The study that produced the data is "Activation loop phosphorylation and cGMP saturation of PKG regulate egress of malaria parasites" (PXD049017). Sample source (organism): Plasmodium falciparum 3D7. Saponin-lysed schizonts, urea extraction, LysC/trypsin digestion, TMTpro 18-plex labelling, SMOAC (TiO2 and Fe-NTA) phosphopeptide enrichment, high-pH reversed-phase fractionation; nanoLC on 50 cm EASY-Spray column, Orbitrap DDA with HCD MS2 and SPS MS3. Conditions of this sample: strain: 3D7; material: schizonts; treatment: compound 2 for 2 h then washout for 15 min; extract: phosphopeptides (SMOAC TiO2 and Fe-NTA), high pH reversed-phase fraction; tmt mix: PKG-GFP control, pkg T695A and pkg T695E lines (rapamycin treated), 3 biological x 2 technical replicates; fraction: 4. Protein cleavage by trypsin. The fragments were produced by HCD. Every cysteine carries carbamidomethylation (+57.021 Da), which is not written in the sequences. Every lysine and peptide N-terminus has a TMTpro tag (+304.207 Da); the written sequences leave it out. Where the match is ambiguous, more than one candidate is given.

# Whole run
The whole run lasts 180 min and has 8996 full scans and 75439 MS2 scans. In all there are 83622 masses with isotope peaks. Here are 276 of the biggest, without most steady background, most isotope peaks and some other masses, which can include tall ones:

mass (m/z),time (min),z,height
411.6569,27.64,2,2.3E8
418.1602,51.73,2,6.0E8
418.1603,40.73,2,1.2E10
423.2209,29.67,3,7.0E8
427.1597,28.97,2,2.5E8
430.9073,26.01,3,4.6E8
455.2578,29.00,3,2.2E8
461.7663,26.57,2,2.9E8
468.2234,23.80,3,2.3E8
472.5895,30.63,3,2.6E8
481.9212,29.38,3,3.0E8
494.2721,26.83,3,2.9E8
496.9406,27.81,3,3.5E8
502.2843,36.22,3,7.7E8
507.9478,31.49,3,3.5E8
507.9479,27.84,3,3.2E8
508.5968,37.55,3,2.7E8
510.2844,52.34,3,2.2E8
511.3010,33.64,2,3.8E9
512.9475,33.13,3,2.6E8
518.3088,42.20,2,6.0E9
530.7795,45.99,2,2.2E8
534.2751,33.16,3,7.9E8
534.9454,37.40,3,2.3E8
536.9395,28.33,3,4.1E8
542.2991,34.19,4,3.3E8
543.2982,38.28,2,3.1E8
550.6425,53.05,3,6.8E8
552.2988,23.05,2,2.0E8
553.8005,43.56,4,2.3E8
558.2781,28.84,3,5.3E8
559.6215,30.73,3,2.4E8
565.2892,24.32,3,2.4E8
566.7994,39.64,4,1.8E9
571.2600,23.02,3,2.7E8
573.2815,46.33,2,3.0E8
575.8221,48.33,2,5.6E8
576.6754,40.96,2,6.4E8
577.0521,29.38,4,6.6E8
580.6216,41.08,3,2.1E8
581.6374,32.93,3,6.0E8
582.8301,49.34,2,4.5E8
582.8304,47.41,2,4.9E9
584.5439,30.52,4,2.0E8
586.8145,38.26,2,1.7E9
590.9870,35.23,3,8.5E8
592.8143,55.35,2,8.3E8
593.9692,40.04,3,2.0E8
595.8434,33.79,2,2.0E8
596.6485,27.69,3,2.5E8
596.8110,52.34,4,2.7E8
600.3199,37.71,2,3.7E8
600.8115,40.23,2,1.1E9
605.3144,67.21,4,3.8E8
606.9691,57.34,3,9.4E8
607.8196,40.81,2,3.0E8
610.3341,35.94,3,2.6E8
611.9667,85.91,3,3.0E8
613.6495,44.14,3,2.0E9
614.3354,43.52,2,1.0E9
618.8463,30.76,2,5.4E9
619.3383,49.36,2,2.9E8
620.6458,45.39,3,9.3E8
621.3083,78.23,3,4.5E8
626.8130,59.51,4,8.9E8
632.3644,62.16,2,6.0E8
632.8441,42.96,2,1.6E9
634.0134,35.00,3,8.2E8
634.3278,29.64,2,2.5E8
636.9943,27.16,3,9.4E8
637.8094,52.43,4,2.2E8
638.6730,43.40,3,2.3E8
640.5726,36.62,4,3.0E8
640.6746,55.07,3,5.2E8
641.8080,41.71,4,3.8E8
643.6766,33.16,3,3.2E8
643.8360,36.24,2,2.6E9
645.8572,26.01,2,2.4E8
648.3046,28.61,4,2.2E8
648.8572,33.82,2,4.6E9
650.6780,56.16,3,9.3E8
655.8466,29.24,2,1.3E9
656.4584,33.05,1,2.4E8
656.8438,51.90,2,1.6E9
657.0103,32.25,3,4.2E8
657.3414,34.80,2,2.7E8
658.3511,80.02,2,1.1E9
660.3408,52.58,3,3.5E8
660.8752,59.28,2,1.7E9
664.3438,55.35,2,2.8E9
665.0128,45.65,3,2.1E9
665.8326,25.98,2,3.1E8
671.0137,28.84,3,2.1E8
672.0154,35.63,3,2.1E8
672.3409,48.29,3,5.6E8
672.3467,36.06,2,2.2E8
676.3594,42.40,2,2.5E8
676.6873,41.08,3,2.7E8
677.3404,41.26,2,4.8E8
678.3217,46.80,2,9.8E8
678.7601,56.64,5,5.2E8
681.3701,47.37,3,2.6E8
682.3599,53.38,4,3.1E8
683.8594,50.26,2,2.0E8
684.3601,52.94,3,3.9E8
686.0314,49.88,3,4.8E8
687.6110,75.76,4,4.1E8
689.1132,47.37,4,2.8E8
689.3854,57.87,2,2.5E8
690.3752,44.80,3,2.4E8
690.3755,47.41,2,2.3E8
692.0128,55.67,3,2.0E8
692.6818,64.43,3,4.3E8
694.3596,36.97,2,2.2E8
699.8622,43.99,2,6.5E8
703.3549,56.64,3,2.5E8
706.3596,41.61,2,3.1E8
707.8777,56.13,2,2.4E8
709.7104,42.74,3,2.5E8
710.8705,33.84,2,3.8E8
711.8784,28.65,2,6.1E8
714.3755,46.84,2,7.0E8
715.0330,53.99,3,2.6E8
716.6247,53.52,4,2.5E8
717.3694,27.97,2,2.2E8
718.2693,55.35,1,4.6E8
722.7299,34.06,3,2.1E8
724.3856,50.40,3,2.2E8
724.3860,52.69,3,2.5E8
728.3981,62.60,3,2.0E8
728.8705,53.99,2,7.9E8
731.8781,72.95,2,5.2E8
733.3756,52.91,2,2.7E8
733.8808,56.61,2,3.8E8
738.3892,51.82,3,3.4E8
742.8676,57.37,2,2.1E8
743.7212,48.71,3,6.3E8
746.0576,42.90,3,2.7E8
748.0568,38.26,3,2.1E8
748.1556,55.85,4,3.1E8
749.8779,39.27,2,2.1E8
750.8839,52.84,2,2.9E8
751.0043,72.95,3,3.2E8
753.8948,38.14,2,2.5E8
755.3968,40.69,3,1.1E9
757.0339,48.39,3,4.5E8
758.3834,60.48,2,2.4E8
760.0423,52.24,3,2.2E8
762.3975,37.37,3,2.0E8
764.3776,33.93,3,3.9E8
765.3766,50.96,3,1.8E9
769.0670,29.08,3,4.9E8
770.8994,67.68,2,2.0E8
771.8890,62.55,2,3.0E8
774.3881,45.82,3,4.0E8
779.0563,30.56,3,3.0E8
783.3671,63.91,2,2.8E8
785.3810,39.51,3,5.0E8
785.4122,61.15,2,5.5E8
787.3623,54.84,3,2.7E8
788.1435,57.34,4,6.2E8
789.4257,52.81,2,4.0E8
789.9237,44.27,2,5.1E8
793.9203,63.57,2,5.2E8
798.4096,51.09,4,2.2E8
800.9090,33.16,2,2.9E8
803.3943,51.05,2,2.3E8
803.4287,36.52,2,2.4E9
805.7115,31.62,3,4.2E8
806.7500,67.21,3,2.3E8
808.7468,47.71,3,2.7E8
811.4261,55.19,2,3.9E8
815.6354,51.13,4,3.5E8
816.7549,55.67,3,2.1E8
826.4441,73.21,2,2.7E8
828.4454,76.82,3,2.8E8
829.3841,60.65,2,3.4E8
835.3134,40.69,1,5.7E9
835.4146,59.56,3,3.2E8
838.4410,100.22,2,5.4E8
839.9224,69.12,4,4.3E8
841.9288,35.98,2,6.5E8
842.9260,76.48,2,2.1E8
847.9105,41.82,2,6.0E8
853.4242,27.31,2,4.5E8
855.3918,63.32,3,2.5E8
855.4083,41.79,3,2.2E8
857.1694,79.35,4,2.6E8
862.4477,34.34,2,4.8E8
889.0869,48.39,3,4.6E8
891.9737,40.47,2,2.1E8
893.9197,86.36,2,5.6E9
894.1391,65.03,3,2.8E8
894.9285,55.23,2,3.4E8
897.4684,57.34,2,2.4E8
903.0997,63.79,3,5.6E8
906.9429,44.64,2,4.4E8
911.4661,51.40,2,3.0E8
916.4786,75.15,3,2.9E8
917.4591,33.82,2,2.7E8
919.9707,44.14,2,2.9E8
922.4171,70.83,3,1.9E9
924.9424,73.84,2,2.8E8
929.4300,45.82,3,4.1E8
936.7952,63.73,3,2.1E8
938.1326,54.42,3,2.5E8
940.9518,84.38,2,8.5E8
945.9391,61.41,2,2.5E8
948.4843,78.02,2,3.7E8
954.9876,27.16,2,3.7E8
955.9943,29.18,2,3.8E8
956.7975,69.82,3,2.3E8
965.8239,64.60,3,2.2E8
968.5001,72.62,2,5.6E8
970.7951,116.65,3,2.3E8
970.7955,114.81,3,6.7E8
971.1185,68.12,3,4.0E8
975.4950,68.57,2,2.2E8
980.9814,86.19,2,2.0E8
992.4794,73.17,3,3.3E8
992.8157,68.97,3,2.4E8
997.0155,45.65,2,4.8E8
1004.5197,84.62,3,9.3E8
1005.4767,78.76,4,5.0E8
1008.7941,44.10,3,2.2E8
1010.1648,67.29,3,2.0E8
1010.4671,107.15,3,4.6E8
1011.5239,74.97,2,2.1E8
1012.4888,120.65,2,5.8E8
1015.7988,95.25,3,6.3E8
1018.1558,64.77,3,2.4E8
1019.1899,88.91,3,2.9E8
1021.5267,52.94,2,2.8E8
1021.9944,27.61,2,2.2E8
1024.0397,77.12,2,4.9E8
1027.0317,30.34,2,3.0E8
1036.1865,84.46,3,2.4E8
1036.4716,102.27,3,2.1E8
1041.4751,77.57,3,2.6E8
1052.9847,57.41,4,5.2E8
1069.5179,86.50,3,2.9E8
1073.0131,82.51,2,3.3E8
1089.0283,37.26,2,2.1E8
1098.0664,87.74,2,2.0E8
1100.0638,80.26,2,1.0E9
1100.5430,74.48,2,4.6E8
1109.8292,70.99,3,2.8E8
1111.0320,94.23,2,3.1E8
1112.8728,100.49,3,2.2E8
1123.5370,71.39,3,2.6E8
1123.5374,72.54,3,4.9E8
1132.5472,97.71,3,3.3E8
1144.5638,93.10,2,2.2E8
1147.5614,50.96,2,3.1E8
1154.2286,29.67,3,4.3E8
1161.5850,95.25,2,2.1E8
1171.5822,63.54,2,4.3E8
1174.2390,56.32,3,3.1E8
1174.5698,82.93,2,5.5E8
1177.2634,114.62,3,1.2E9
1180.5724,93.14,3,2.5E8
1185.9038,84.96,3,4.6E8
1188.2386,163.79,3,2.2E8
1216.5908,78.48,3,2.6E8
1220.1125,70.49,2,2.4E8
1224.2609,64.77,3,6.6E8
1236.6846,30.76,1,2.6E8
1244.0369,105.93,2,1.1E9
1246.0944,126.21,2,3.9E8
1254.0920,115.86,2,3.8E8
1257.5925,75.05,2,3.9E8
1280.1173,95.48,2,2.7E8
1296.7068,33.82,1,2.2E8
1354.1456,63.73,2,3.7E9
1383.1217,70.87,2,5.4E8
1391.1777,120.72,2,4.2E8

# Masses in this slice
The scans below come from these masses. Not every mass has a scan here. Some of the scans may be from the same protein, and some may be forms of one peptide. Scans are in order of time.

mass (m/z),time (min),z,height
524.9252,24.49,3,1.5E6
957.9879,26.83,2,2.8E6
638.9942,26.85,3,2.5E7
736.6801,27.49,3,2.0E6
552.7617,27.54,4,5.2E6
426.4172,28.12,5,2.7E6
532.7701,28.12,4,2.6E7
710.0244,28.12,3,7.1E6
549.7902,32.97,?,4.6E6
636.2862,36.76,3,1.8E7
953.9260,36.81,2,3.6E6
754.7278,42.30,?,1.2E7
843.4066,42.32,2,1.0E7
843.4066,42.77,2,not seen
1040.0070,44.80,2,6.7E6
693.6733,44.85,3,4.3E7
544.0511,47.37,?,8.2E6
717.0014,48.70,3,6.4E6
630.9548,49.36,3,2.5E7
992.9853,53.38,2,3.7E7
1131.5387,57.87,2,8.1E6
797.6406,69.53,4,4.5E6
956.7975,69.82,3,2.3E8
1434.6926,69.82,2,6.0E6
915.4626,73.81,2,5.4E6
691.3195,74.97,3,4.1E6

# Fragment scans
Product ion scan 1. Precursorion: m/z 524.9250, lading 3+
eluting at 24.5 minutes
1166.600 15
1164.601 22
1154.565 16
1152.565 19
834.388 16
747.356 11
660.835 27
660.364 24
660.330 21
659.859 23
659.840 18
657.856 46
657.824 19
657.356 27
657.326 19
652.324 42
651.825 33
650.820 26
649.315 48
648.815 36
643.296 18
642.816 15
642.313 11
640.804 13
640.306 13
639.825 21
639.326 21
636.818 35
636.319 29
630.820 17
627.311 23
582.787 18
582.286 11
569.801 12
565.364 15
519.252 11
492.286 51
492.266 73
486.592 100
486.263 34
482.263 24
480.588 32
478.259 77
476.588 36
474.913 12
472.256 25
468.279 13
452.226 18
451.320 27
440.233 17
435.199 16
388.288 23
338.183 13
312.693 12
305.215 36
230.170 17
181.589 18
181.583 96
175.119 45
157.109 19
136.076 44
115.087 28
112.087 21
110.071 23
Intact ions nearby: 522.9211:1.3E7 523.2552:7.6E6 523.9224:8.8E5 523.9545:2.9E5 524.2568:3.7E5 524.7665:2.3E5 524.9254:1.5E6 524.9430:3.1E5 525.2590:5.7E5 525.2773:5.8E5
Candidate: YRS(ph)SSRNYR (30%) or YRSS(ph)SRNYR (15%) or YRSSS(ph)RNYR (15%)
The site of the modification is ambiguous.
Protein: Btz domain-containing protein (PF3D7_1415400, Q8ILU2), if the peptide is right
Ions assigned (best match):
492.266 → p-98^3
175.119 → y1
136.076 → Imm-Y
305.215 → intact tag
112.087 → Imm-R-17
157.109 → y1-18
452.226 → y3
435.199 → y3-17
468.279 → b1
338.183 → y2
312.693 → b2^2
519.252 → p-17^3

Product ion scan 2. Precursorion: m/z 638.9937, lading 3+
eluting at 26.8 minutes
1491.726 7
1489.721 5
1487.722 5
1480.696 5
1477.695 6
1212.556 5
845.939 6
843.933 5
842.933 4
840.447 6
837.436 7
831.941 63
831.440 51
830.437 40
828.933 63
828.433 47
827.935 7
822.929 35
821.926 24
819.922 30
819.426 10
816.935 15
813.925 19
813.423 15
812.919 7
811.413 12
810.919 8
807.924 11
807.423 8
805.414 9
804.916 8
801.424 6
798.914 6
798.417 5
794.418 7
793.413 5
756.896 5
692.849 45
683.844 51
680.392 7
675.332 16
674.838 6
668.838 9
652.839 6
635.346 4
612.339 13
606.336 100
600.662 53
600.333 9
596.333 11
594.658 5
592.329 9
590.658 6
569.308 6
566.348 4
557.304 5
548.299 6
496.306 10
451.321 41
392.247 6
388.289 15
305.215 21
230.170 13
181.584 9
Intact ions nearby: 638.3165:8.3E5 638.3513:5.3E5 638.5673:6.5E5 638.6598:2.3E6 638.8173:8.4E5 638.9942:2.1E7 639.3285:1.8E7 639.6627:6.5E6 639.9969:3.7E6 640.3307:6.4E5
Candidate: SSS(ph)RNYRNDK (50%) or SS(ph)SRNYRNDK (45%)
The site of the modification is ambiguous.
Protein: Btz domain-containing protein (PF3D7_1415400, Q8ILU2)
Ions assigned (best match):
606.336 → p-98^3
683.844 → b9-98^2
451.321 → y1
305.215 → intact tag
680.392 → y3
548.299 → b3-98
569.308 → b7-98^2
392.247 → b1
557.304 → y6^2
566.348 → y2

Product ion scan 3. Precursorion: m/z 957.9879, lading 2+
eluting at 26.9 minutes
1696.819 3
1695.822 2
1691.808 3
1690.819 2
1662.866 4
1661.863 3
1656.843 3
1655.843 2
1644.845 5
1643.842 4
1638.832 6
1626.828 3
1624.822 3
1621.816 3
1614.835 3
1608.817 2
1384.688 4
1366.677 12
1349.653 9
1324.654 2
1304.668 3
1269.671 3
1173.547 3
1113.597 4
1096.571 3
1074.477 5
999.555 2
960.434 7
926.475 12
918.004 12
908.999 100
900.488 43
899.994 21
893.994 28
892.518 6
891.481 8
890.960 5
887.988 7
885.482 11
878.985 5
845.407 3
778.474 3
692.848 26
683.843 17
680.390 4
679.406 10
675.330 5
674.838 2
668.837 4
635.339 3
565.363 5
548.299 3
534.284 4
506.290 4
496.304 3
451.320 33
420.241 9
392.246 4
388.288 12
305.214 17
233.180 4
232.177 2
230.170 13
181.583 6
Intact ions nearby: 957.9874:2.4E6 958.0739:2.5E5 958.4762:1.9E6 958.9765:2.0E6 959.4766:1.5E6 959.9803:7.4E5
Candidate: SS(ph)SRNYRNDK (55%) or SSS(ph)RNYRNDK (40%)
The site of the modification is ambiguous.
Protein: Btz domain-containing protein (PF3D7_1415400, Q8ILU2)
Ions assigned (best match):
908.999 → p-98^2
451.320 → y1
683.843 → b9-98^2
305.214 → intact tag
1366.677 → b9-98
1113.597 → y6
680.390 → y3
392.246 → b1
548.299 → b3-98
1096.571 → y6-17
999.555 → y5

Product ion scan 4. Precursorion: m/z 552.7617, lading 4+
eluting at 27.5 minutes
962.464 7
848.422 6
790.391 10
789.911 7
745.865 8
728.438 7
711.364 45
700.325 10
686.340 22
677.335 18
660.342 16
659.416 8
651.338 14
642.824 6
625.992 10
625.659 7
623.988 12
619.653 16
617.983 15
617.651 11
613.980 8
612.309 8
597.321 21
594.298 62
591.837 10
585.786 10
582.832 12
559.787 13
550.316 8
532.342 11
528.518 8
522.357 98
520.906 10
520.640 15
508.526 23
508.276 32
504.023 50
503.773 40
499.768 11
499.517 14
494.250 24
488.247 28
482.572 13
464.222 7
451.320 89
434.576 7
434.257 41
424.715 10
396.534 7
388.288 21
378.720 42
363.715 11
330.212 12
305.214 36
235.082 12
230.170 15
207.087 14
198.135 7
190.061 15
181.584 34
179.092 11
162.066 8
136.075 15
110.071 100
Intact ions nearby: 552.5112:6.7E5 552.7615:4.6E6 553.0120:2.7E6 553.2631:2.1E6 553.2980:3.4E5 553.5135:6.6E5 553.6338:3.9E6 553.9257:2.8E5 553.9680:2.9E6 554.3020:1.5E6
Candidate: EYNHNRS(ph)PS(ph)HAK (99%)
Protein: Cyclin-dependent kinase 2 homolog (PF3D7_0415300, Q8I1T4)
Ions assigned:
110.071 → Imm-H
522.357 → y2
451.320 → y1
594.298 → b7-98^2
711.364 → b3
434.257 → b1
305.214 → intact tag
597.321 → b2
136.075 → Imm-Y
559.787 → b6^2
330.212 → y3^2
424.715 → b4^2
659.416 → y3
728.438 → y4-98
962.464 → b5
848.422 → b4
642.824 → b8-98^2

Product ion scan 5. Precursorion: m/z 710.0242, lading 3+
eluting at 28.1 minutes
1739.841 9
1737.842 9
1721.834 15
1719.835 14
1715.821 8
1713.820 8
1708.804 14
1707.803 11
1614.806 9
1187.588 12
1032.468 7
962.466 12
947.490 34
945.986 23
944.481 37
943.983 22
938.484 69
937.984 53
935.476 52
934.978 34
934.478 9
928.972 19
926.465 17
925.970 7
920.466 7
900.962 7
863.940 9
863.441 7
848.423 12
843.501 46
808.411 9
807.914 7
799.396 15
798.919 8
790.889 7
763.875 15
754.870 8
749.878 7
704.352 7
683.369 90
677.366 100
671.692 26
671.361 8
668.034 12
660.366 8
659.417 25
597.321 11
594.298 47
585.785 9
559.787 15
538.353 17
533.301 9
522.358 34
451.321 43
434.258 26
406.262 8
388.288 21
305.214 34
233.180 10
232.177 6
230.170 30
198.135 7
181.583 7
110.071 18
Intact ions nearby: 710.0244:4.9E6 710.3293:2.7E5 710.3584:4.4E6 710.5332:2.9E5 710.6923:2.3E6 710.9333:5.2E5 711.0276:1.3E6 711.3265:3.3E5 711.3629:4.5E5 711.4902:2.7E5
Against scan 4, the neutral mass is about 79.97 Da lighter. Recurring here: that scan's b1, b2, b4, b5, b6^2, y1, y2 and y3.
Candidate: EYNHNRS(ph)PSHAK (99%)
Protein: Cyclin-dependent kinase 2 homolog (PF3D7_0415300, Q8I1T4)
Ions assigned:
677.366 → p-98^3
683.369 → a3
594.298 → b7-98^2
843.501 → y5
451.321 → y1
522.358 → y2
305.214 → intact tag
434.258 → b1
659.417 → y3
110.071 → Imm-H
559.787 → b6^2
962.466 → b5
848.423 → b4
1187.588 → b7-98
597.321 → b2
798.919 → y11-98^2
660.366 → y9-98^2
754.870 → b10-98^2
406.262 → a1
704.352 → p-17^3

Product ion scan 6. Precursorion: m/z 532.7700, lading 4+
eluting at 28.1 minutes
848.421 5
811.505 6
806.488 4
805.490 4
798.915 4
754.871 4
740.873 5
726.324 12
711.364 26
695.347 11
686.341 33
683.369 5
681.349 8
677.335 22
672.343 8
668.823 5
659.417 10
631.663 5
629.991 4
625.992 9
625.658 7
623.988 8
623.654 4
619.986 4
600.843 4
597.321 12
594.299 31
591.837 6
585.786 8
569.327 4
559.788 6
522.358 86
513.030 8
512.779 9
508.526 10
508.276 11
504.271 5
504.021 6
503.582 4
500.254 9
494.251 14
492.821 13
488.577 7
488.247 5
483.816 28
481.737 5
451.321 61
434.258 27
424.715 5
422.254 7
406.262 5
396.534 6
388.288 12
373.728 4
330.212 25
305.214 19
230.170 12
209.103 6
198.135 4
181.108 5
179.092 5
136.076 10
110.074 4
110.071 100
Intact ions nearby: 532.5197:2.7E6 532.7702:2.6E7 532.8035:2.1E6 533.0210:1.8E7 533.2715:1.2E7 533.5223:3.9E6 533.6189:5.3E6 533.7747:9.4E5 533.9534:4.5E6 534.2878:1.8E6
Same neutral mass as scan 5, in a different charge state and at about the same time. Recurring here: scan 5's b1, b2, b4, b6^2, y1, y2 and y3.
Candidate: EYNHNRS(ph)PSHAK (99%)
Protein: Cyclin-dependent kinase 2 homolog (PF3D7_0415300, Q8I1T4)
Ions assigned:
110.071 → Imm-H
522.358 → y2
451.321 → y1
686.341 → b9-98^2
594.299 → b7-98^2
434.258 → b1
711.364 → b3
330.212 → y3^2
305.214 → intact tag
597.321 → b2
726.324 → b9-18^2
508.276 → p-98^4
508.526 → p-98^4+i
136.076 → Imm-Y
659.417 → y3
422.254 → y5^2
559.788 → b6^2
591.837 → y8-98^2
209.103 → internal HA
848.421 → b4
181.108 → internal HA-28
424.715 → b4^2
406.262 → a1
683.369 → a3
481.737 → b5^2
754.871 → b10-98^2
569.327 → a2
373.728 → y4^2
798.915 → y11-98^2

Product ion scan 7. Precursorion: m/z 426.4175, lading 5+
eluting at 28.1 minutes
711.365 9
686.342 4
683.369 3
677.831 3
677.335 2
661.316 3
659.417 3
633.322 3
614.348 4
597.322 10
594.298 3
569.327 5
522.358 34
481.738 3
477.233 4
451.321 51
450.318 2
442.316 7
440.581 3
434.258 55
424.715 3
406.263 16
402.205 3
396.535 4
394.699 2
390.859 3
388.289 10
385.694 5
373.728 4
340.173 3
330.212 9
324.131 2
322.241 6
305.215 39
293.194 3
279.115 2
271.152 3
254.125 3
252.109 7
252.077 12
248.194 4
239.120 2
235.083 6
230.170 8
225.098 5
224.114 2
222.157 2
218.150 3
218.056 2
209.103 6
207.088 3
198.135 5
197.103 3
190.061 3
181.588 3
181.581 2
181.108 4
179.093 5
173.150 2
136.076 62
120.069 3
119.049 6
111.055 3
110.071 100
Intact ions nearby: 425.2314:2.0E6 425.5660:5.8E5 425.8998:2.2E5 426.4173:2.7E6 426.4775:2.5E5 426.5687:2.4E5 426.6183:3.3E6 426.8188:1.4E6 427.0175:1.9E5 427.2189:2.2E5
Same neutral mass as scan 6, in a different charge state and at about the same time. The peaks in common include scan 6's b3, b4^2, b5^2, y1, y2, y3, y3^2 and y4^2.
Candidate: EYNHNRS(ph)PSHAK (98%)
Protein: Cyclin-dependent kinase 2 homolog (PF3D7_0415300, Q8I1T4)
Ions assigned:
110.071 → Imm-H
136.076 → Imm-Y
434.258 → b1
451.321 → y1
305.215 → intact tag
522.358 → y2
406.263 → a1
597.322 → b2
711.365 → b3
330.212 → y3^2
252.109 → internal NH
209.103 → internal HA
569.327 → a2
225.098 → internal SH
181.108 → internal HA-28
686.342 → b9-98^2
373.728 → y4^2
207.088 → internal SH-18
197.103 → internal SH-28
594.298 → b7-98^2
659.417 → y3
481.738 → b5^2
271.152 → internal NR
683.369 → a3
424.715 → b4^2
224.114 → internal NH-28

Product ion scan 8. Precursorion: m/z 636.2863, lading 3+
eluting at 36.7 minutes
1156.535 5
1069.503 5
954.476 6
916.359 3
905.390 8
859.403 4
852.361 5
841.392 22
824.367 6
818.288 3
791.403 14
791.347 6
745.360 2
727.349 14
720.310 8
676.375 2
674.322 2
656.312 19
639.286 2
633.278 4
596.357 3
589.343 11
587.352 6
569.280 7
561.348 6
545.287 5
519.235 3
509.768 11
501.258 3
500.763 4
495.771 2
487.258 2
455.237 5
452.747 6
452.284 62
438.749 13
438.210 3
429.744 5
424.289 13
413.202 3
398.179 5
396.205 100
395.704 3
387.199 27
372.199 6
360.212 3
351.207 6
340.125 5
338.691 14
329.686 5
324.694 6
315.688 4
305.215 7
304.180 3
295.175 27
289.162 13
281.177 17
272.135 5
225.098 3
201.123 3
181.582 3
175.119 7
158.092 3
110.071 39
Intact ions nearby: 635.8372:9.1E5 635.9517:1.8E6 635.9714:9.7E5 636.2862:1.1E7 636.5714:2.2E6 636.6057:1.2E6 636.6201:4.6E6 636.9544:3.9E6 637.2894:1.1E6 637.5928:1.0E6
Candidate: FHSDINASNM(ox)T(ph)NR (98%)
Protein: Cyclin-dependent kinase 2 homolog (PF3D7_0415300, Q8I1T4)
Ions assigned:
396.205 → b4^2
452.284 → b1
110.071 → Imm-H
387.199 → b4-18^2
295.175 → b2^2
791.403 → b4
338.691 → b3^2
289.162 → y2
424.289 → a1
589.343 → b2
509.768 → b6^2
720.310 → y6-98
905.390 → y8-98
175.119 → y1
305.215 → intact tag
452.747 → b5^2
561.348 → a2
372.199 → y3-98
791.347 → y7-98
340.125 → internal HSD
545.287 → b7^2
329.686 → b3-18^2
272.135 → y2-17
500.763 → b6-18^2
633.278 → y5-98
501.258 → b6-17^2
158.092 → y1-17
519.235 → y4-98
225.098 → internal HS
818.288 → y6
676.375 → b3

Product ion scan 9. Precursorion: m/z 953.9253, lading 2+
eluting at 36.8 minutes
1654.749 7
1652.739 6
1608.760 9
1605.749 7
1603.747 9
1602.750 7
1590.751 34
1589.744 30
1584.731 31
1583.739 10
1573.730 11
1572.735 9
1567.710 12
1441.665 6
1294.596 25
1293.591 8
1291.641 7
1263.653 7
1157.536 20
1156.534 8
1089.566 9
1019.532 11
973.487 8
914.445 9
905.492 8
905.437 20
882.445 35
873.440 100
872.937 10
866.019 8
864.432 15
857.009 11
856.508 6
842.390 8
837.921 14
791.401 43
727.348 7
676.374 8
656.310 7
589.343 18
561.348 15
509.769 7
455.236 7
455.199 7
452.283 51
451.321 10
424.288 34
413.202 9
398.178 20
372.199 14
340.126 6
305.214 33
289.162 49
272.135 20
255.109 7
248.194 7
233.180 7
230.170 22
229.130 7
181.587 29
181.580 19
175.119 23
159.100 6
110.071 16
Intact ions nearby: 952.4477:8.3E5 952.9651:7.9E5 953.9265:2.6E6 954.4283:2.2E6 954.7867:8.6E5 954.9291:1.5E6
Same neutral mass as scan 8, at another charge and at about the same time. Shared peaks include scan 8's b1, b2, b3, b4, b6^2, y1 and y2.
Candidate: FHSDINASNM(ox)T(ph)NR (80%) or FHSDINAS(ph)NM(ox)TNR (15%)
The site of the modification is ambiguous.
Protein: Cyclin-dependent kinase 2 homolog (PF3D7_0415300, Q8I1T4)
Ions assigned (best match):
452.283 → b1
289.162 → y2
791.401 → b4
424.288 → a1
305.214 → intact tag
175.119 → y1
272.135 → y2-17
589.343 → b2
110.071 → Imm-H
561.348 → a2
372.199 → y3-98
1089.566 → b7
676.374 → b3
509.769 → b6^2
340.126 → internal HSD

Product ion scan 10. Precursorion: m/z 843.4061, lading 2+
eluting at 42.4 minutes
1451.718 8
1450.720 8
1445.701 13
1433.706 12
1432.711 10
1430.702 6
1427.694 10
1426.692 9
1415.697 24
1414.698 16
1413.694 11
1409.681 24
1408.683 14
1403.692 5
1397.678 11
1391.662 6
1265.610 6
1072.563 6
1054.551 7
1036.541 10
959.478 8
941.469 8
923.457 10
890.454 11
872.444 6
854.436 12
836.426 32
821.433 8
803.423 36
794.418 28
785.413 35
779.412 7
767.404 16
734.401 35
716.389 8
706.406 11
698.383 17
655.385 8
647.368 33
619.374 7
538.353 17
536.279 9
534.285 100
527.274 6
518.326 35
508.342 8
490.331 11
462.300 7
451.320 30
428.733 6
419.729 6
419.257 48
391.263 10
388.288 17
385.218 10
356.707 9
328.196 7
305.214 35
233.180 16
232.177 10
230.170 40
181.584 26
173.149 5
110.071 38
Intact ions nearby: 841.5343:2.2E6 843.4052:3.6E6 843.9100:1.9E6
Candidate: NDLSSS(ph)CSK (75%) or NDLSS(ph)SCSK (20%)
The site of the modification is ambiguous.
Protein: Btz domain-containing protein (PF3D7_1415400, Q8ILU2)
Ions assigned (best match):
534.285 → b2
419.257 → b1
803.423 → b5-18
734.401 → b4
305.214 → intact tag
647.368 → b3
451.320 → y1
794.418 → p-98^2
538.353 → y2
698.383 → y3
767.404 → y4-98
854.436 → y5-98
890.454 → b6-98
706.406 → a4
391.263 → a1
821.433 → b5
941.469 → y6-98
716.389 → b4-18
619.374 → a3
1054.551 → y7-98

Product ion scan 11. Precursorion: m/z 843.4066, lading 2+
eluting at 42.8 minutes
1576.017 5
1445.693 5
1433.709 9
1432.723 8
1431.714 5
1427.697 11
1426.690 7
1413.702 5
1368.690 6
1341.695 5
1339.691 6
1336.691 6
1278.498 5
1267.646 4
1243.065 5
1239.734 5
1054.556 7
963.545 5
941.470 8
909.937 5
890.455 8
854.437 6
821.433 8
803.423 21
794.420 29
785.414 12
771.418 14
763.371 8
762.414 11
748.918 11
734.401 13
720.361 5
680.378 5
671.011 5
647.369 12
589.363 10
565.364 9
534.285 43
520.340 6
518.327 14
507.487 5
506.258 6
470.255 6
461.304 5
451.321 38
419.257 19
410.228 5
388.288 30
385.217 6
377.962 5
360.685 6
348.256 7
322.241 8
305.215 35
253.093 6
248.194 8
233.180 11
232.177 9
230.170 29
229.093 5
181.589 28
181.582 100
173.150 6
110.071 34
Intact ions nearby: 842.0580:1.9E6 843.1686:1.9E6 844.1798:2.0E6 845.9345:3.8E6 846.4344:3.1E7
Candidate: NDLSSSCS(ph)K (75%) or NDLSS(ph)SCSK (20%)
The site of the modification is ambiguous.
Protein: Btz domain-containing protein (PF3D7_1415400, Q8ILU2)
Ions assigned (best match):
534.285 → b2
451.321 → y1
305.215 → intact tag
794.420 → p-98^2
803.423 → b5-18
419.257 → b1
734.401 → b4
647.369 → b3
821.433 → b5
890.455 → b6-18
941.470 → y6-98
1054.556 → y7-98
520.340 → y2-98
854.437 → y5-98
680.378 → y3-98

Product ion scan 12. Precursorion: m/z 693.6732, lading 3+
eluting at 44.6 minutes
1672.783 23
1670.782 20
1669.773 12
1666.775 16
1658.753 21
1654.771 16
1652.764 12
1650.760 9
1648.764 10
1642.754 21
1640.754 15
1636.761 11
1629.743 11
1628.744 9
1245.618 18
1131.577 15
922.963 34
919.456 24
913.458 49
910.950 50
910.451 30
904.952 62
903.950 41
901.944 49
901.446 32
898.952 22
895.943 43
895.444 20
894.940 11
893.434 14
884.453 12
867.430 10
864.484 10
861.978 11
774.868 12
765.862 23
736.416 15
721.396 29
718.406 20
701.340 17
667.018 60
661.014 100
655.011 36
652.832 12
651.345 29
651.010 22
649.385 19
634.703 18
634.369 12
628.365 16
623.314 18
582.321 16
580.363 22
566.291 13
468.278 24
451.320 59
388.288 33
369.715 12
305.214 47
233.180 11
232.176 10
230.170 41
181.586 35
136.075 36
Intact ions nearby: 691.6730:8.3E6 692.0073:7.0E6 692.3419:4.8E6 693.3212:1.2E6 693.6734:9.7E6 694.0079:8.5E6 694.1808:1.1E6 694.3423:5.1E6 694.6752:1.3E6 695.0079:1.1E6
Candidate: YNRYTENSS(ph)EK (95%)
Protein: Btz domain-containing protein (PF3D7_1415400, Q8ILU2)
Ions assigned:
661.014 → p-98^3
451.320 → y1
305.214 → intact tag
136.075 → Imm-Y
721.396 → b3-17
468.278 → b1
765.862 → b10-98^2
580.363 → y2
649.385 → y3-98
1245.618 → b7
623.314 → b7^2
701.340 → b9-98^2
582.321 → b2
1131.577 → b6
736.416 → y4-98
566.291 → b6^2
884.453 → b4-17
369.715 → b3^2

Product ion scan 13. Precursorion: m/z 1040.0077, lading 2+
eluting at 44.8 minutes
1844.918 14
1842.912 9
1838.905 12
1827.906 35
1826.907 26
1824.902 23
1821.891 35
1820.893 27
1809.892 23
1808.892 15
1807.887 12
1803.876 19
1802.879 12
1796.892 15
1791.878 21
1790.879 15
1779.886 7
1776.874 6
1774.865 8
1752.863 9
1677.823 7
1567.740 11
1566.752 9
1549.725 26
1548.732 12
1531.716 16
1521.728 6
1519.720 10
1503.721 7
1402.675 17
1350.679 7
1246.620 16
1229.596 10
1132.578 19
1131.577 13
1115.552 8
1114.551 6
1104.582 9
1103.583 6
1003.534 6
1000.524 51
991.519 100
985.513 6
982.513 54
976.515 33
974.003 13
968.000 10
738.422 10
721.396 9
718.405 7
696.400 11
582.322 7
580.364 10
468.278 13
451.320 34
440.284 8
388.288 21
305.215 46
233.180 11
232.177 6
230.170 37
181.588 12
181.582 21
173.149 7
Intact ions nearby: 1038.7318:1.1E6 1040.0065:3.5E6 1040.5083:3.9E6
Candidate: YNRYTENS(ph)SEK (45%) or YNRYTENSS(ph)EK (40%)
The site of the modification is ambiguous.
Protein: Btz domain-containing protein (PF3D7_1415400, Q8ILU2)
Ions assigned (best match):
305.215 → intact tag
451.320 → y1
1131.577 → b6
468.278 → b1
738.422 → b3
580.364 → y2
721.396 → b3-17
440.284 → a1
1115.552 → b6-17+i
582.322 → b2
1114.551 → b6-17
985.513 → b5-17
1103.583 → a6

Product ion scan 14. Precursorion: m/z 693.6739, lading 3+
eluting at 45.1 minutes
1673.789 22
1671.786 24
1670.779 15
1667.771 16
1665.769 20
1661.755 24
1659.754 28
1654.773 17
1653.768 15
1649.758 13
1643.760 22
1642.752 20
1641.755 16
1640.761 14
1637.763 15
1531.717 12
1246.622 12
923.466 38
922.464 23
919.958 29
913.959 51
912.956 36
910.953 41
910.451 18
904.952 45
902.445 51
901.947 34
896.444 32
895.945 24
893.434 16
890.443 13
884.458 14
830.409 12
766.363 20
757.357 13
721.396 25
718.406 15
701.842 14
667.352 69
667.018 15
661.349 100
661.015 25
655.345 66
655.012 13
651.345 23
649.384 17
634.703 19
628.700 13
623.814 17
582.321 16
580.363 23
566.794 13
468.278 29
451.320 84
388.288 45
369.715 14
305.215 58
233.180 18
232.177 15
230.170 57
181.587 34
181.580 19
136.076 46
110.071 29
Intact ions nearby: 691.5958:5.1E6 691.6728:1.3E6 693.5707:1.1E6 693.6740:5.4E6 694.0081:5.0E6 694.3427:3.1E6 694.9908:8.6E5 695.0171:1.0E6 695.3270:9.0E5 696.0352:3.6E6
The same precursor as scan 12 and at about the same time. The peaks in common include scan 12's b1, b2, b3^2, y1 and y2.
Candidate: YNRYTENSS(ph)EK (80%) or YNRYTENS(ph)SEK (15%)
The site of the modification is ambiguous.
Protein: Btz domain-containing protein (PF3D7_1415400, Q8ILU2)
Ions assigned (best match):
451.320 → y1
305.215 → intact tag
136.076 → Imm-Y
468.278 → b1
661.015 → p-98^3
721.396 → b3-17
580.363 → y2
649.384 → y3-98
582.321 → b2
369.715 → b3^2
884.458 → b4-17

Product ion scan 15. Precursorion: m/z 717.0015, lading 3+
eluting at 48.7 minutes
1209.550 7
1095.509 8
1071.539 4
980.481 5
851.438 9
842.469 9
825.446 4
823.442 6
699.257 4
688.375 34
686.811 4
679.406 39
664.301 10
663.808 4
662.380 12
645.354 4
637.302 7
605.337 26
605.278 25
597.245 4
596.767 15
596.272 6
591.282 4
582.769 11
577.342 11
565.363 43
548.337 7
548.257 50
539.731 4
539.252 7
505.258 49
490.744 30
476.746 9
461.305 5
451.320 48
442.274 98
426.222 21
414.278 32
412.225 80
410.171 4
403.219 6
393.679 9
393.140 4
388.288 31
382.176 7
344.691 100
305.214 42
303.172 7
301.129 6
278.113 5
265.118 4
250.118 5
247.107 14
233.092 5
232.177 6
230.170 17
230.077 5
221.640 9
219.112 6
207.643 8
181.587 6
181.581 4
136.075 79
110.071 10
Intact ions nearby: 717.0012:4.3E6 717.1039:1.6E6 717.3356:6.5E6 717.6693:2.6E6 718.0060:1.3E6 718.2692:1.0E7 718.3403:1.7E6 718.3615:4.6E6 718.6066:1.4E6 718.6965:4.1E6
Candidate: HYT(ph)YEDNYNNK (99%)
Protein: Btz domain-containing protein (PF3D7_1415400, Q8ILU2)
Ions assigned:
344.691 → b3-98^2
442.274 → b1
136.075 → Imm-Y
548.257 → b6-98^2
451.320 → y1
565.363 → y2
305.214 → intact tag
679.406 → y3
688.375 → b3-98
414.278 → a1
490.744 → b5-98^2
605.337 → b2
605.278 → b7-98^2
426.222 → b4-98^2
662.380 → y3-17
577.342 → a2
110.071 → Imm-H
851.438 → b4-98
393.679 → b3^2
221.640 → b1^2
842.469 → y4
1095.509 → b6-98
548.337 → y2-17
303.172 → b2^2
1209.550 → b7-98
250.118 → internal NY-28
230.077 → internal DN
980.481 → b5-98
278.113 → internal NY
686.811 → b8-98^2
597.245 → b6^2
539.731 → b5^2
393.140 → internal DNY
1071.539 → y6
825.446 → y4-17

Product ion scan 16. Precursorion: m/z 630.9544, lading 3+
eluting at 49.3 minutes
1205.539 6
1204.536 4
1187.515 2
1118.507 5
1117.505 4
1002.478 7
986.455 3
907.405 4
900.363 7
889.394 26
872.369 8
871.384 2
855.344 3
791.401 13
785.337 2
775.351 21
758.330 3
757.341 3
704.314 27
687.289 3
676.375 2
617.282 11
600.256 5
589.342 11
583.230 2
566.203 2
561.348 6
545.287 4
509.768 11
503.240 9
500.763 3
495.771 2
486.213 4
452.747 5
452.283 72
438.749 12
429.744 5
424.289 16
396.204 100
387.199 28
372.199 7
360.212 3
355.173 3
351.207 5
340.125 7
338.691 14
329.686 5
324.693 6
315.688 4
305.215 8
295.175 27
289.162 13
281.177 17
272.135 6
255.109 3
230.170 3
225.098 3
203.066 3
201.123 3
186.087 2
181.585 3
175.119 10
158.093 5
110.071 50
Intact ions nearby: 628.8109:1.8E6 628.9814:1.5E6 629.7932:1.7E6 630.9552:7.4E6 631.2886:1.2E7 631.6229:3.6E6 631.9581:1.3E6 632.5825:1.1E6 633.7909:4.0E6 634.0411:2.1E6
Compared with scan 8, the neutral mass is about 16.00 Da lighter. Recurring here: scan 8's b3^2, b4, b4^2, b5^2, b6^2, b7^2, y1 and y2.
Candidate: FHSDINASNMT(ph)NR (99%)
Protein: Cyclin-dependent kinase 2 homolog (PF3D7_0415300, Q8I1T4)
Ions assigned:
396.204 → b4^2
452.283 → b1
110.071 → Imm-H
387.199 → b4-18^2
295.175 → b2^2
704.314 → y6-98
889.394 → y8-98
775.351 → y7-98
424.289 → a1
338.691 → b3^2
791.401 → b4
289.162 → y2
589.342 → b2
509.768 → b6^2
617.282 → y5-98
175.119 → y1
503.240 → y4-98
305.215 → intact tag
372.199 → y3-98
1002.478 → y9-98
340.125 → internal HSD
272.135 → y2-17
1205.539 → y11-98+i
561.348 → a2
329.686 → b3-18^2
158.093 → y1-17
452.747 → b5^2
1204.536 → y11-98
1117.505 → y10-98
545.287 → b7^2
500.763 → b6-18^2
225.098 → internal HS
203.066 → internal SD
676.375 → b3
186.087 → internal NA

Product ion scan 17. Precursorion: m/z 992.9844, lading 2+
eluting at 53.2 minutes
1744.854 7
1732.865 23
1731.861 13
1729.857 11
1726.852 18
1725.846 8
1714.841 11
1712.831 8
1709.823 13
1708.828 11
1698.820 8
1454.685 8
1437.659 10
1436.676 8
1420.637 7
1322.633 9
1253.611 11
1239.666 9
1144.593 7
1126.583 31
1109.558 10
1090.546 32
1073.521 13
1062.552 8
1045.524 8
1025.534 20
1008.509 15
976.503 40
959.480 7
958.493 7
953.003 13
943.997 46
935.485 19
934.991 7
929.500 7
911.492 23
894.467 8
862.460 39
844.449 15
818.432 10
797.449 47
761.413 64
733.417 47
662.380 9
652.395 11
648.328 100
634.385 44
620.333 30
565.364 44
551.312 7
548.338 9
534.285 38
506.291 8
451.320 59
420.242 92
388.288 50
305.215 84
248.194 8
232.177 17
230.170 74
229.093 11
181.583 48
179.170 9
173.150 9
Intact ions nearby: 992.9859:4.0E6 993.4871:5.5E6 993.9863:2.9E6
Candidate: DNNLTNNYS(ph)NK (99%)
Protein: Btz domain-containing protein (PF3D7_1415400, Q8ILU2)
Ions assigned:
648.328 → b3
420.242 → b1
305.215 → intact tag
761.413 → b4
451.320 → y1
733.417 → a4
797.449 → y4-98
943.997 → p-98^2
565.364 → y2
634.385 → y3-98
976.503 → b6
862.460 → b5
534.285 → b2
1090.546 → b7
1126.583 → y7-98
620.333 → a3
911.492 → y5-98
1025.534 → y6-98
844.449 → b5-18
1073.521 → b7-17
1253.611 → b8
229.093 → internal NN
548.338 → y2-17
1239.666 → y8-98
1322.633 → b9-98
506.291 → a2
1436.676 → b10-98
1062.552 → a7
959.480 → b6-17
958.493 → b6-18

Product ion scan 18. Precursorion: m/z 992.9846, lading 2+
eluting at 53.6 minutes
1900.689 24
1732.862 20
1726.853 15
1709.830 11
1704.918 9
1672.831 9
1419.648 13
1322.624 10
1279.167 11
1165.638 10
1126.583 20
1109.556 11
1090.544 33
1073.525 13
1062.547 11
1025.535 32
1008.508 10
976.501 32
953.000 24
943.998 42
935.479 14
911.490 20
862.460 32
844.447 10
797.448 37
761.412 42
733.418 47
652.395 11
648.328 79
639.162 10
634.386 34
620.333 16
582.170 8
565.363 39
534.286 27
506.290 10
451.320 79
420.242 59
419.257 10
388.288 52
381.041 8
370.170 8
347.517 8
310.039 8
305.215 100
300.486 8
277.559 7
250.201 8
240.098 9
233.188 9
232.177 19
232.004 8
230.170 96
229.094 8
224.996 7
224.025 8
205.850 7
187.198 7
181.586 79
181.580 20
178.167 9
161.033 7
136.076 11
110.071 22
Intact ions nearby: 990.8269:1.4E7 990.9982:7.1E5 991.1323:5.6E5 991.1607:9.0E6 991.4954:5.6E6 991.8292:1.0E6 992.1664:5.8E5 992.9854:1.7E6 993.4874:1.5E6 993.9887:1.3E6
The same precursor as scan 17 and at about the same time. Shared peaks include scan 17's b2, b3, b4, b5, b6, b7, y1 and y2.
Candidate: DNNLTNNYS(ph)NK (99%)
Protein: Btz domain-containing protein (PF3D7_1415400, Q8ILU2)
Ions assigned:
305.215 → intact tag
451.320 → y1
648.328 → b3
420.242 → b1
733.418 → a4
943.998 → p-98^2
761.412 → b4
565.363 → y2
797.448 → y4-98
634.386 → y3-98
1090.544 → b7
862.460 → b5
976.501 → b6
1025.535 → y6-98
534.286 → b2
1126.583 → y7-98
911.490 → y5-98
620.333 → a3
1073.525 → b7-17
136.076 → Imm-Y
1062.547 → a7
844.447 → b5-18
1322.624 → b9-98
506.290 → a2
229.094 → internal NN

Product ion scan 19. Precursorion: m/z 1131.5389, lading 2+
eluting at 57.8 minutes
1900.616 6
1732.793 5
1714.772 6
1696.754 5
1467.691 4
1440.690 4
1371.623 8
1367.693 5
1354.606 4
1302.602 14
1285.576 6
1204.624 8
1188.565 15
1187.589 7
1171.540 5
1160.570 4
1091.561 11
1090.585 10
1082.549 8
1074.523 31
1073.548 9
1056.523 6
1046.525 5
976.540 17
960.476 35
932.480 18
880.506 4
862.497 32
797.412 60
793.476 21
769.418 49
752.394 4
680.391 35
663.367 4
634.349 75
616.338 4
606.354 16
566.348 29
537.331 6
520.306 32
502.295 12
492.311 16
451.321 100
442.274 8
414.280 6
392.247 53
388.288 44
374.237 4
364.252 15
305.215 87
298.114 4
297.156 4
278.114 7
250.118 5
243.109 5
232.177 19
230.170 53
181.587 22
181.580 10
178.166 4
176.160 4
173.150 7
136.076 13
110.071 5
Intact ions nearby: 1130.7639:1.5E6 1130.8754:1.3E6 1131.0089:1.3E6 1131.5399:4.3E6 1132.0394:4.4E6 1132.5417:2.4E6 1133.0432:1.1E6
Candidate: SQNYYNNNS(ph)LNDK (99%)
Protein: Btz domain-containing protein (PF3D7_1415400, Q8ILU2)
Ions assigned:
451.321 → y1
305.215 → intact tag
634.349 → b3
797.412 → b4
392.247 → b1
769.418 → a4
680.391 → y3
960.476 → b5
862.497 → y5-98
520.306 → b2
1074.523 → b6
566.348 → y2
793.476 → y4
932.480 → a5
976.540 → y6-98
492.311 → a2
606.354 → a3
1188.565 → b7
364.252 → a1
1302.602 → b8
136.076 → Imm-Y
502.295 → b2-18
1090.585 → y7-98
1204.624 → y8-98
1082.549 → p-98^2
1371.623 → b9-98
278.114 → internal NY
1285.576 → b8-17
1171.540 → b7-17
1367.693 → y9-98
250.118 → internal NY-28
243.109 → internal QN
1046.525 → a6
663.367 → y3-17
1160.570 → a7
616.338 → b3-18

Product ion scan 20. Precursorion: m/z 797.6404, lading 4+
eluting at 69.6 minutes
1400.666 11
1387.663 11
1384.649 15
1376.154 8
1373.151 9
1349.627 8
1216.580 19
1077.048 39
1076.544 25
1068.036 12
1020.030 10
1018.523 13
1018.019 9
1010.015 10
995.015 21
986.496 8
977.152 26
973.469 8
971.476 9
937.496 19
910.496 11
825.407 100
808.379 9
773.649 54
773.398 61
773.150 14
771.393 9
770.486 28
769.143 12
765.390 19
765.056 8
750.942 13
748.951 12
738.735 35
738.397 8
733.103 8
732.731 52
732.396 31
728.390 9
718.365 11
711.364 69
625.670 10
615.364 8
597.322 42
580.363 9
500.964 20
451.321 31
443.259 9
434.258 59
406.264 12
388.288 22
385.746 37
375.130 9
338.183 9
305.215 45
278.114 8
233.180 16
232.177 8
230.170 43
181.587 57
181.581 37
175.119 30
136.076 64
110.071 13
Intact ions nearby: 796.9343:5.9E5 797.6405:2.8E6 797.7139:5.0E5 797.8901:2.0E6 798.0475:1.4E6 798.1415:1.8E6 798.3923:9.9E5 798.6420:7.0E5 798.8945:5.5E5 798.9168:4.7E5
Candidate: EYNNIYDEEDNKS(ph)DKYR (99%)
Protein: Btz domain-containing protein (PF3D7_1415400, Q8ILU2)
Ions assigned:
825.407 → b4
711.364 → b3
136.076 → Imm-Y
434.258 → b1
305.215 → intact tag
597.322 → b2
1077.048 → y12-98^2+i
385.746 → y3^2
175.119 → y1
770.486 → y3
1076.544 → y12-98^2
995.015 → y11-98^2
937.496 → y10-98^2
1216.580 → b7
773.150 → p-98^4
750.942 → y7-98^2
406.264 → a1
443.259 → y4^2
808.379 → b4-17
338.183 → y2
278.114 → internal YN
986.496 → y10^2

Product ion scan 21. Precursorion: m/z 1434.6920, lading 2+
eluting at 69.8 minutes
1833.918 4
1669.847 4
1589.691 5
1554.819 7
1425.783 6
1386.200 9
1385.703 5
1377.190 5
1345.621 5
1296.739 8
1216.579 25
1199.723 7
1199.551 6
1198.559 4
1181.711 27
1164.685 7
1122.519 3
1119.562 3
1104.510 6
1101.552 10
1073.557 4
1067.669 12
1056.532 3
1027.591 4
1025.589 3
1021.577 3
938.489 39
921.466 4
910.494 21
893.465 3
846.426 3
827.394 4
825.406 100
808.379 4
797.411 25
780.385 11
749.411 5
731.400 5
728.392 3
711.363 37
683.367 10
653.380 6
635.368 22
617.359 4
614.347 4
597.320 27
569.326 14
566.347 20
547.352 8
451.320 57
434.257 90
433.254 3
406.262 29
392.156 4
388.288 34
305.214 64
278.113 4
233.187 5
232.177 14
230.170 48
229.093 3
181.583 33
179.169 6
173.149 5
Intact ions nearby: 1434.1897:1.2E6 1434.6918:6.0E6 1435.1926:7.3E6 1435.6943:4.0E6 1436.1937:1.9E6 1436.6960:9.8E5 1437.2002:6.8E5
Against scan 20, the neutral mass is about 319.16 Da lighter. Recurring here: that scan's b1, b2, b3, b4 and b7. Moved by the same mass: that scan's y3 to 451.320 (y1 here).
Candidate: EYNNIYDEEDNKS(ph)DK (99%)
Protein: Btz domain-containing protein (PF3D7_1415400, Q8ILU2)
Ions assigned:
825.406 → b4
434.257 → b1
305.214 → intact tag
451.320 → y1
938.489 → b5
711.363 → b3
406.262 → a1
597.320 → b2
1181.711 → y5-98
797.411 → a4
1216.579 → b7
635.368 → y3-98
910.494 → a5
566.347 → y2
569.326 → a2
1067.669 → y4-98
683.367 → a3
1101.552 → b6
1386.200 → p-98^2+i
1296.739 → y6-98
547.352 → internal NK
1554.819 → y8-98
1199.551 → b7-17
1425.783 → y7-98
1345.621 → b8
1589.691 → b10
1385.703 → p-98^2
392.156 → internal YNN
1073.557 → a6
278.113 → internal YN
808.379 → b4-17
1198.559 → b7-18
921.466 → b5-17
1669.847 → y9-98
229.093 → internal NN

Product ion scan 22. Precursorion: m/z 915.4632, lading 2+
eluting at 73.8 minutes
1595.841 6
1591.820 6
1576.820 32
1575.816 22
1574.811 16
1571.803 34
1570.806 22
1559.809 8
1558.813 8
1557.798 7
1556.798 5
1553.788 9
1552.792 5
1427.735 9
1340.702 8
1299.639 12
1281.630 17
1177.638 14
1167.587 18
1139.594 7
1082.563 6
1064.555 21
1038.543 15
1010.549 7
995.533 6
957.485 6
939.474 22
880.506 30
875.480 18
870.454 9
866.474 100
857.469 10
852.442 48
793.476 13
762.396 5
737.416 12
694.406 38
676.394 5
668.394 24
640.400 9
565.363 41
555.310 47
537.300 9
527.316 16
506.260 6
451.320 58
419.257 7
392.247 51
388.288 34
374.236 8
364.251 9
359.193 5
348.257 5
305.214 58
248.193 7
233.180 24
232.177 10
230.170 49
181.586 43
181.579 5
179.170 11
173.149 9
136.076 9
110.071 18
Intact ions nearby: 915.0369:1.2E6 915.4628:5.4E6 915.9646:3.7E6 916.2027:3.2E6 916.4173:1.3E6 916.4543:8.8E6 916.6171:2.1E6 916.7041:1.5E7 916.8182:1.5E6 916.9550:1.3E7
Candidate: SYIS(ph)DSVENK (98%)
Protein: Btz domain-containing protein (PF3D7_1415400, Q8ILU2)
Ions assigned:
866.474 → p-98^2
305.214 → intact tag
451.320 → y1
392.247 → b1
852.442 → b5-98
555.310 → b2
565.363 → y2
694.406 → y3
880.506 → y5
668.394 → b3
939.474 → b6-98
1064.555 → y7-98
1167.587 → b8-98
1281.630 → b9-98
527.316 → a2
1038.543 → b7-98
1177.638 → y8-98
793.476 → y4
737.416 → b4-98
136.076 → Imm-Y
640.400 → a3
364.251 → a1
537.300 → b2-18
1340.702 → y9-98
995.533 → y6
676.394 → y3-18

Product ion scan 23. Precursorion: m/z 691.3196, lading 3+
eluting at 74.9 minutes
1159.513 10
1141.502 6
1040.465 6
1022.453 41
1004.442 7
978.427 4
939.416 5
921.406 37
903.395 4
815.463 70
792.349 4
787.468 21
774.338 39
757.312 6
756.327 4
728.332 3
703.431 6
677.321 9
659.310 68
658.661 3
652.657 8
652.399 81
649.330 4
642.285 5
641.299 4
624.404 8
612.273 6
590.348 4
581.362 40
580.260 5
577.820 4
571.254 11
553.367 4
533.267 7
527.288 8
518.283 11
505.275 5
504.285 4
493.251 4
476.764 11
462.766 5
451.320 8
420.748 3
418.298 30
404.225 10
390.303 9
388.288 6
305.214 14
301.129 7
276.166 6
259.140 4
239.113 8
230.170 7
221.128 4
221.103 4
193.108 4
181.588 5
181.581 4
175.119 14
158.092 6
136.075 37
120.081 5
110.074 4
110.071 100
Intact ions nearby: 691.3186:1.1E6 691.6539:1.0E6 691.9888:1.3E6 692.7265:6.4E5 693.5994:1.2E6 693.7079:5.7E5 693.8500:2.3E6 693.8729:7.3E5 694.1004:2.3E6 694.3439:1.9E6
Candidate: LYAYHTFN(deam)GS(ph)EQTR (90%)
Protein: Btz domain-containing protein (PF3D7_1415400, Q8ILU2)
Ions assigned:
110.071 → Imm-H
652.399 → b3
815.463 → b4
659.310 → y6-98
1022.453 → y9-98
581.362 → b2
774.338 → y7-98
921.406 → y8-98
136.075 → Imm-Y
418.298 → b1
787.468 → a4
175.119 → y1
305.214 → intact tag
518.283 → b6-18^2
476.764 → b5^2
404.225 → y3
1159.513 → y10-98
390.303 → a1
527.288 → b6^2
624.404 → a3
239.113 → internal HT
533.267 → y4
301.129 → internal YH
276.166 → y2
158.092 → y1-17
120.081 → Imm-F
580.260 → y10-98^2
553.367 → a2
259.140 → y2-17
221.103 → internal HT-18
649.330 → b8-18^2
658.661 → p-98^3

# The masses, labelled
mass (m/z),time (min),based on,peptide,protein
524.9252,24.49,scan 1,YRS(ph)SSRNYR (only a guess),"Btz domain-containing protein (Q8ILU2), if the peptide is right"
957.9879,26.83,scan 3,SS(ph)SRNYRNDK (site uncertain),Btz domain-containing protein (Q8ILU2)
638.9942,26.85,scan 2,SSS(ph)RNYRNDK (site uncertain),Btz domain-containing protein (Q8ILU2)
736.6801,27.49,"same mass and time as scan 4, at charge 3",EYNHNRS(ph)PS(ph)HAK,Cyclin-dependent kinase 2 homolog (Q8I1T4)
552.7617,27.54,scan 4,EYNHNRS(ph)PS(ph)HAK,Cyclin-dependent kinase 2 homolog (Q8I1T4)
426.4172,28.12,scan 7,EYNHNRS(ph)PSHAK,Cyclin-dependent kinase 2 homolog (Q8I1T4)
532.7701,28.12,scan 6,EYNHNRS(ph)PSHAK,Cyclin-dependent kinase 2 homolog (Q8I1T4)
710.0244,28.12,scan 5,EYNHNRS(ph)PSHAK,Cyclin-dependent kinase 2 homolog (Q8I1T4)
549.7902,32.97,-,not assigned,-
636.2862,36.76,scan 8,FHSDINASNM(ox)T(ph)NR,Cyclin-dependent kinase 2 homolog (Q8I1T4)
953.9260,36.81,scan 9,FHSDINASNM(ox)T(ph)NR (site uncertain),Cyclin-dependent kinase 2 homolog (Q8I1T4)
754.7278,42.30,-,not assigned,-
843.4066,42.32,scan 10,NDLSSS(ph)CSK (site uncertain),Btz domain-containing protein (Q8ILU2)
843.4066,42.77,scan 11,NDLSSSCS(ph)K (site uncertain),Btz domain-containing protein (Q8ILU2)
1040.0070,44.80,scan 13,YNRYTENS(ph)SEK (site uncertain),Btz domain-containing protein (Q8ILU2)
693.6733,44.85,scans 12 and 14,YNRYTENSS(ph)EK,Btz domain-containing protein (Q8ILU2)
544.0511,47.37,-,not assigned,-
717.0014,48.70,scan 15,HYT(ph)YEDNYNNK,Btz domain-containing protein (Q8ILU2)
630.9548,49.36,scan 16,FHSDINASNMT(ph)NR,Cyclin-dependent kinase 2 homolog (Q8I1T4)
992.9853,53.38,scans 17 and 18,DNNLTNNYS(ph)NK,Btz domain-containing protein (Q8ILU2)
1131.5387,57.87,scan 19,SQNYYNNNS(ph)LNDK,Btz domain-containing protein (Q8ILU2)
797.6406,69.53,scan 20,EYNNIYDEEDNKS(ph)DKYR,Btz domain-containing protein (Q8ILU2)
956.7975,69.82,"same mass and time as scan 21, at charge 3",EYNNIYDEEDNKS(ph)DK,Btz domain-containing protein (Q8ILU2)
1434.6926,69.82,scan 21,EYNNIYDEEDNKS(ph)DK,Btz domain-containing protein (Q8ILU2)
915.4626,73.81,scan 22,SYIS(ph)DSVENK,Btz domain-containing protein (Q8ILU2)
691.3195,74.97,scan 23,LYAYHTFN(deam)GS(ph)EQTR,Btz domain-containing protein (Q8ILU2)

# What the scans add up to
- Scans 2, 3, 10, 11, 12, 13, 14, 15, 17, 18, 19, 20, 21, 22 and 23: 10 peptides of Btz domain-containing protein (PF3D7_1415400, Q8ILU2). These scans cover residues 24-33, 39-47, 521-533, 567-577, 580-593, 618-628, 650-659, 670-686 and 965-975 of its 1474 residues. Scan 1 may belong here too.
- Scans 4, 5, 6, 7, 8, 9 and 16: 2 peptides of Cyclin-dependent kinase 2 homolog (PF3D7_0415300, Q8I1T4). These scans cover residues 768-780 and 1118-1129 of its 1339 residues.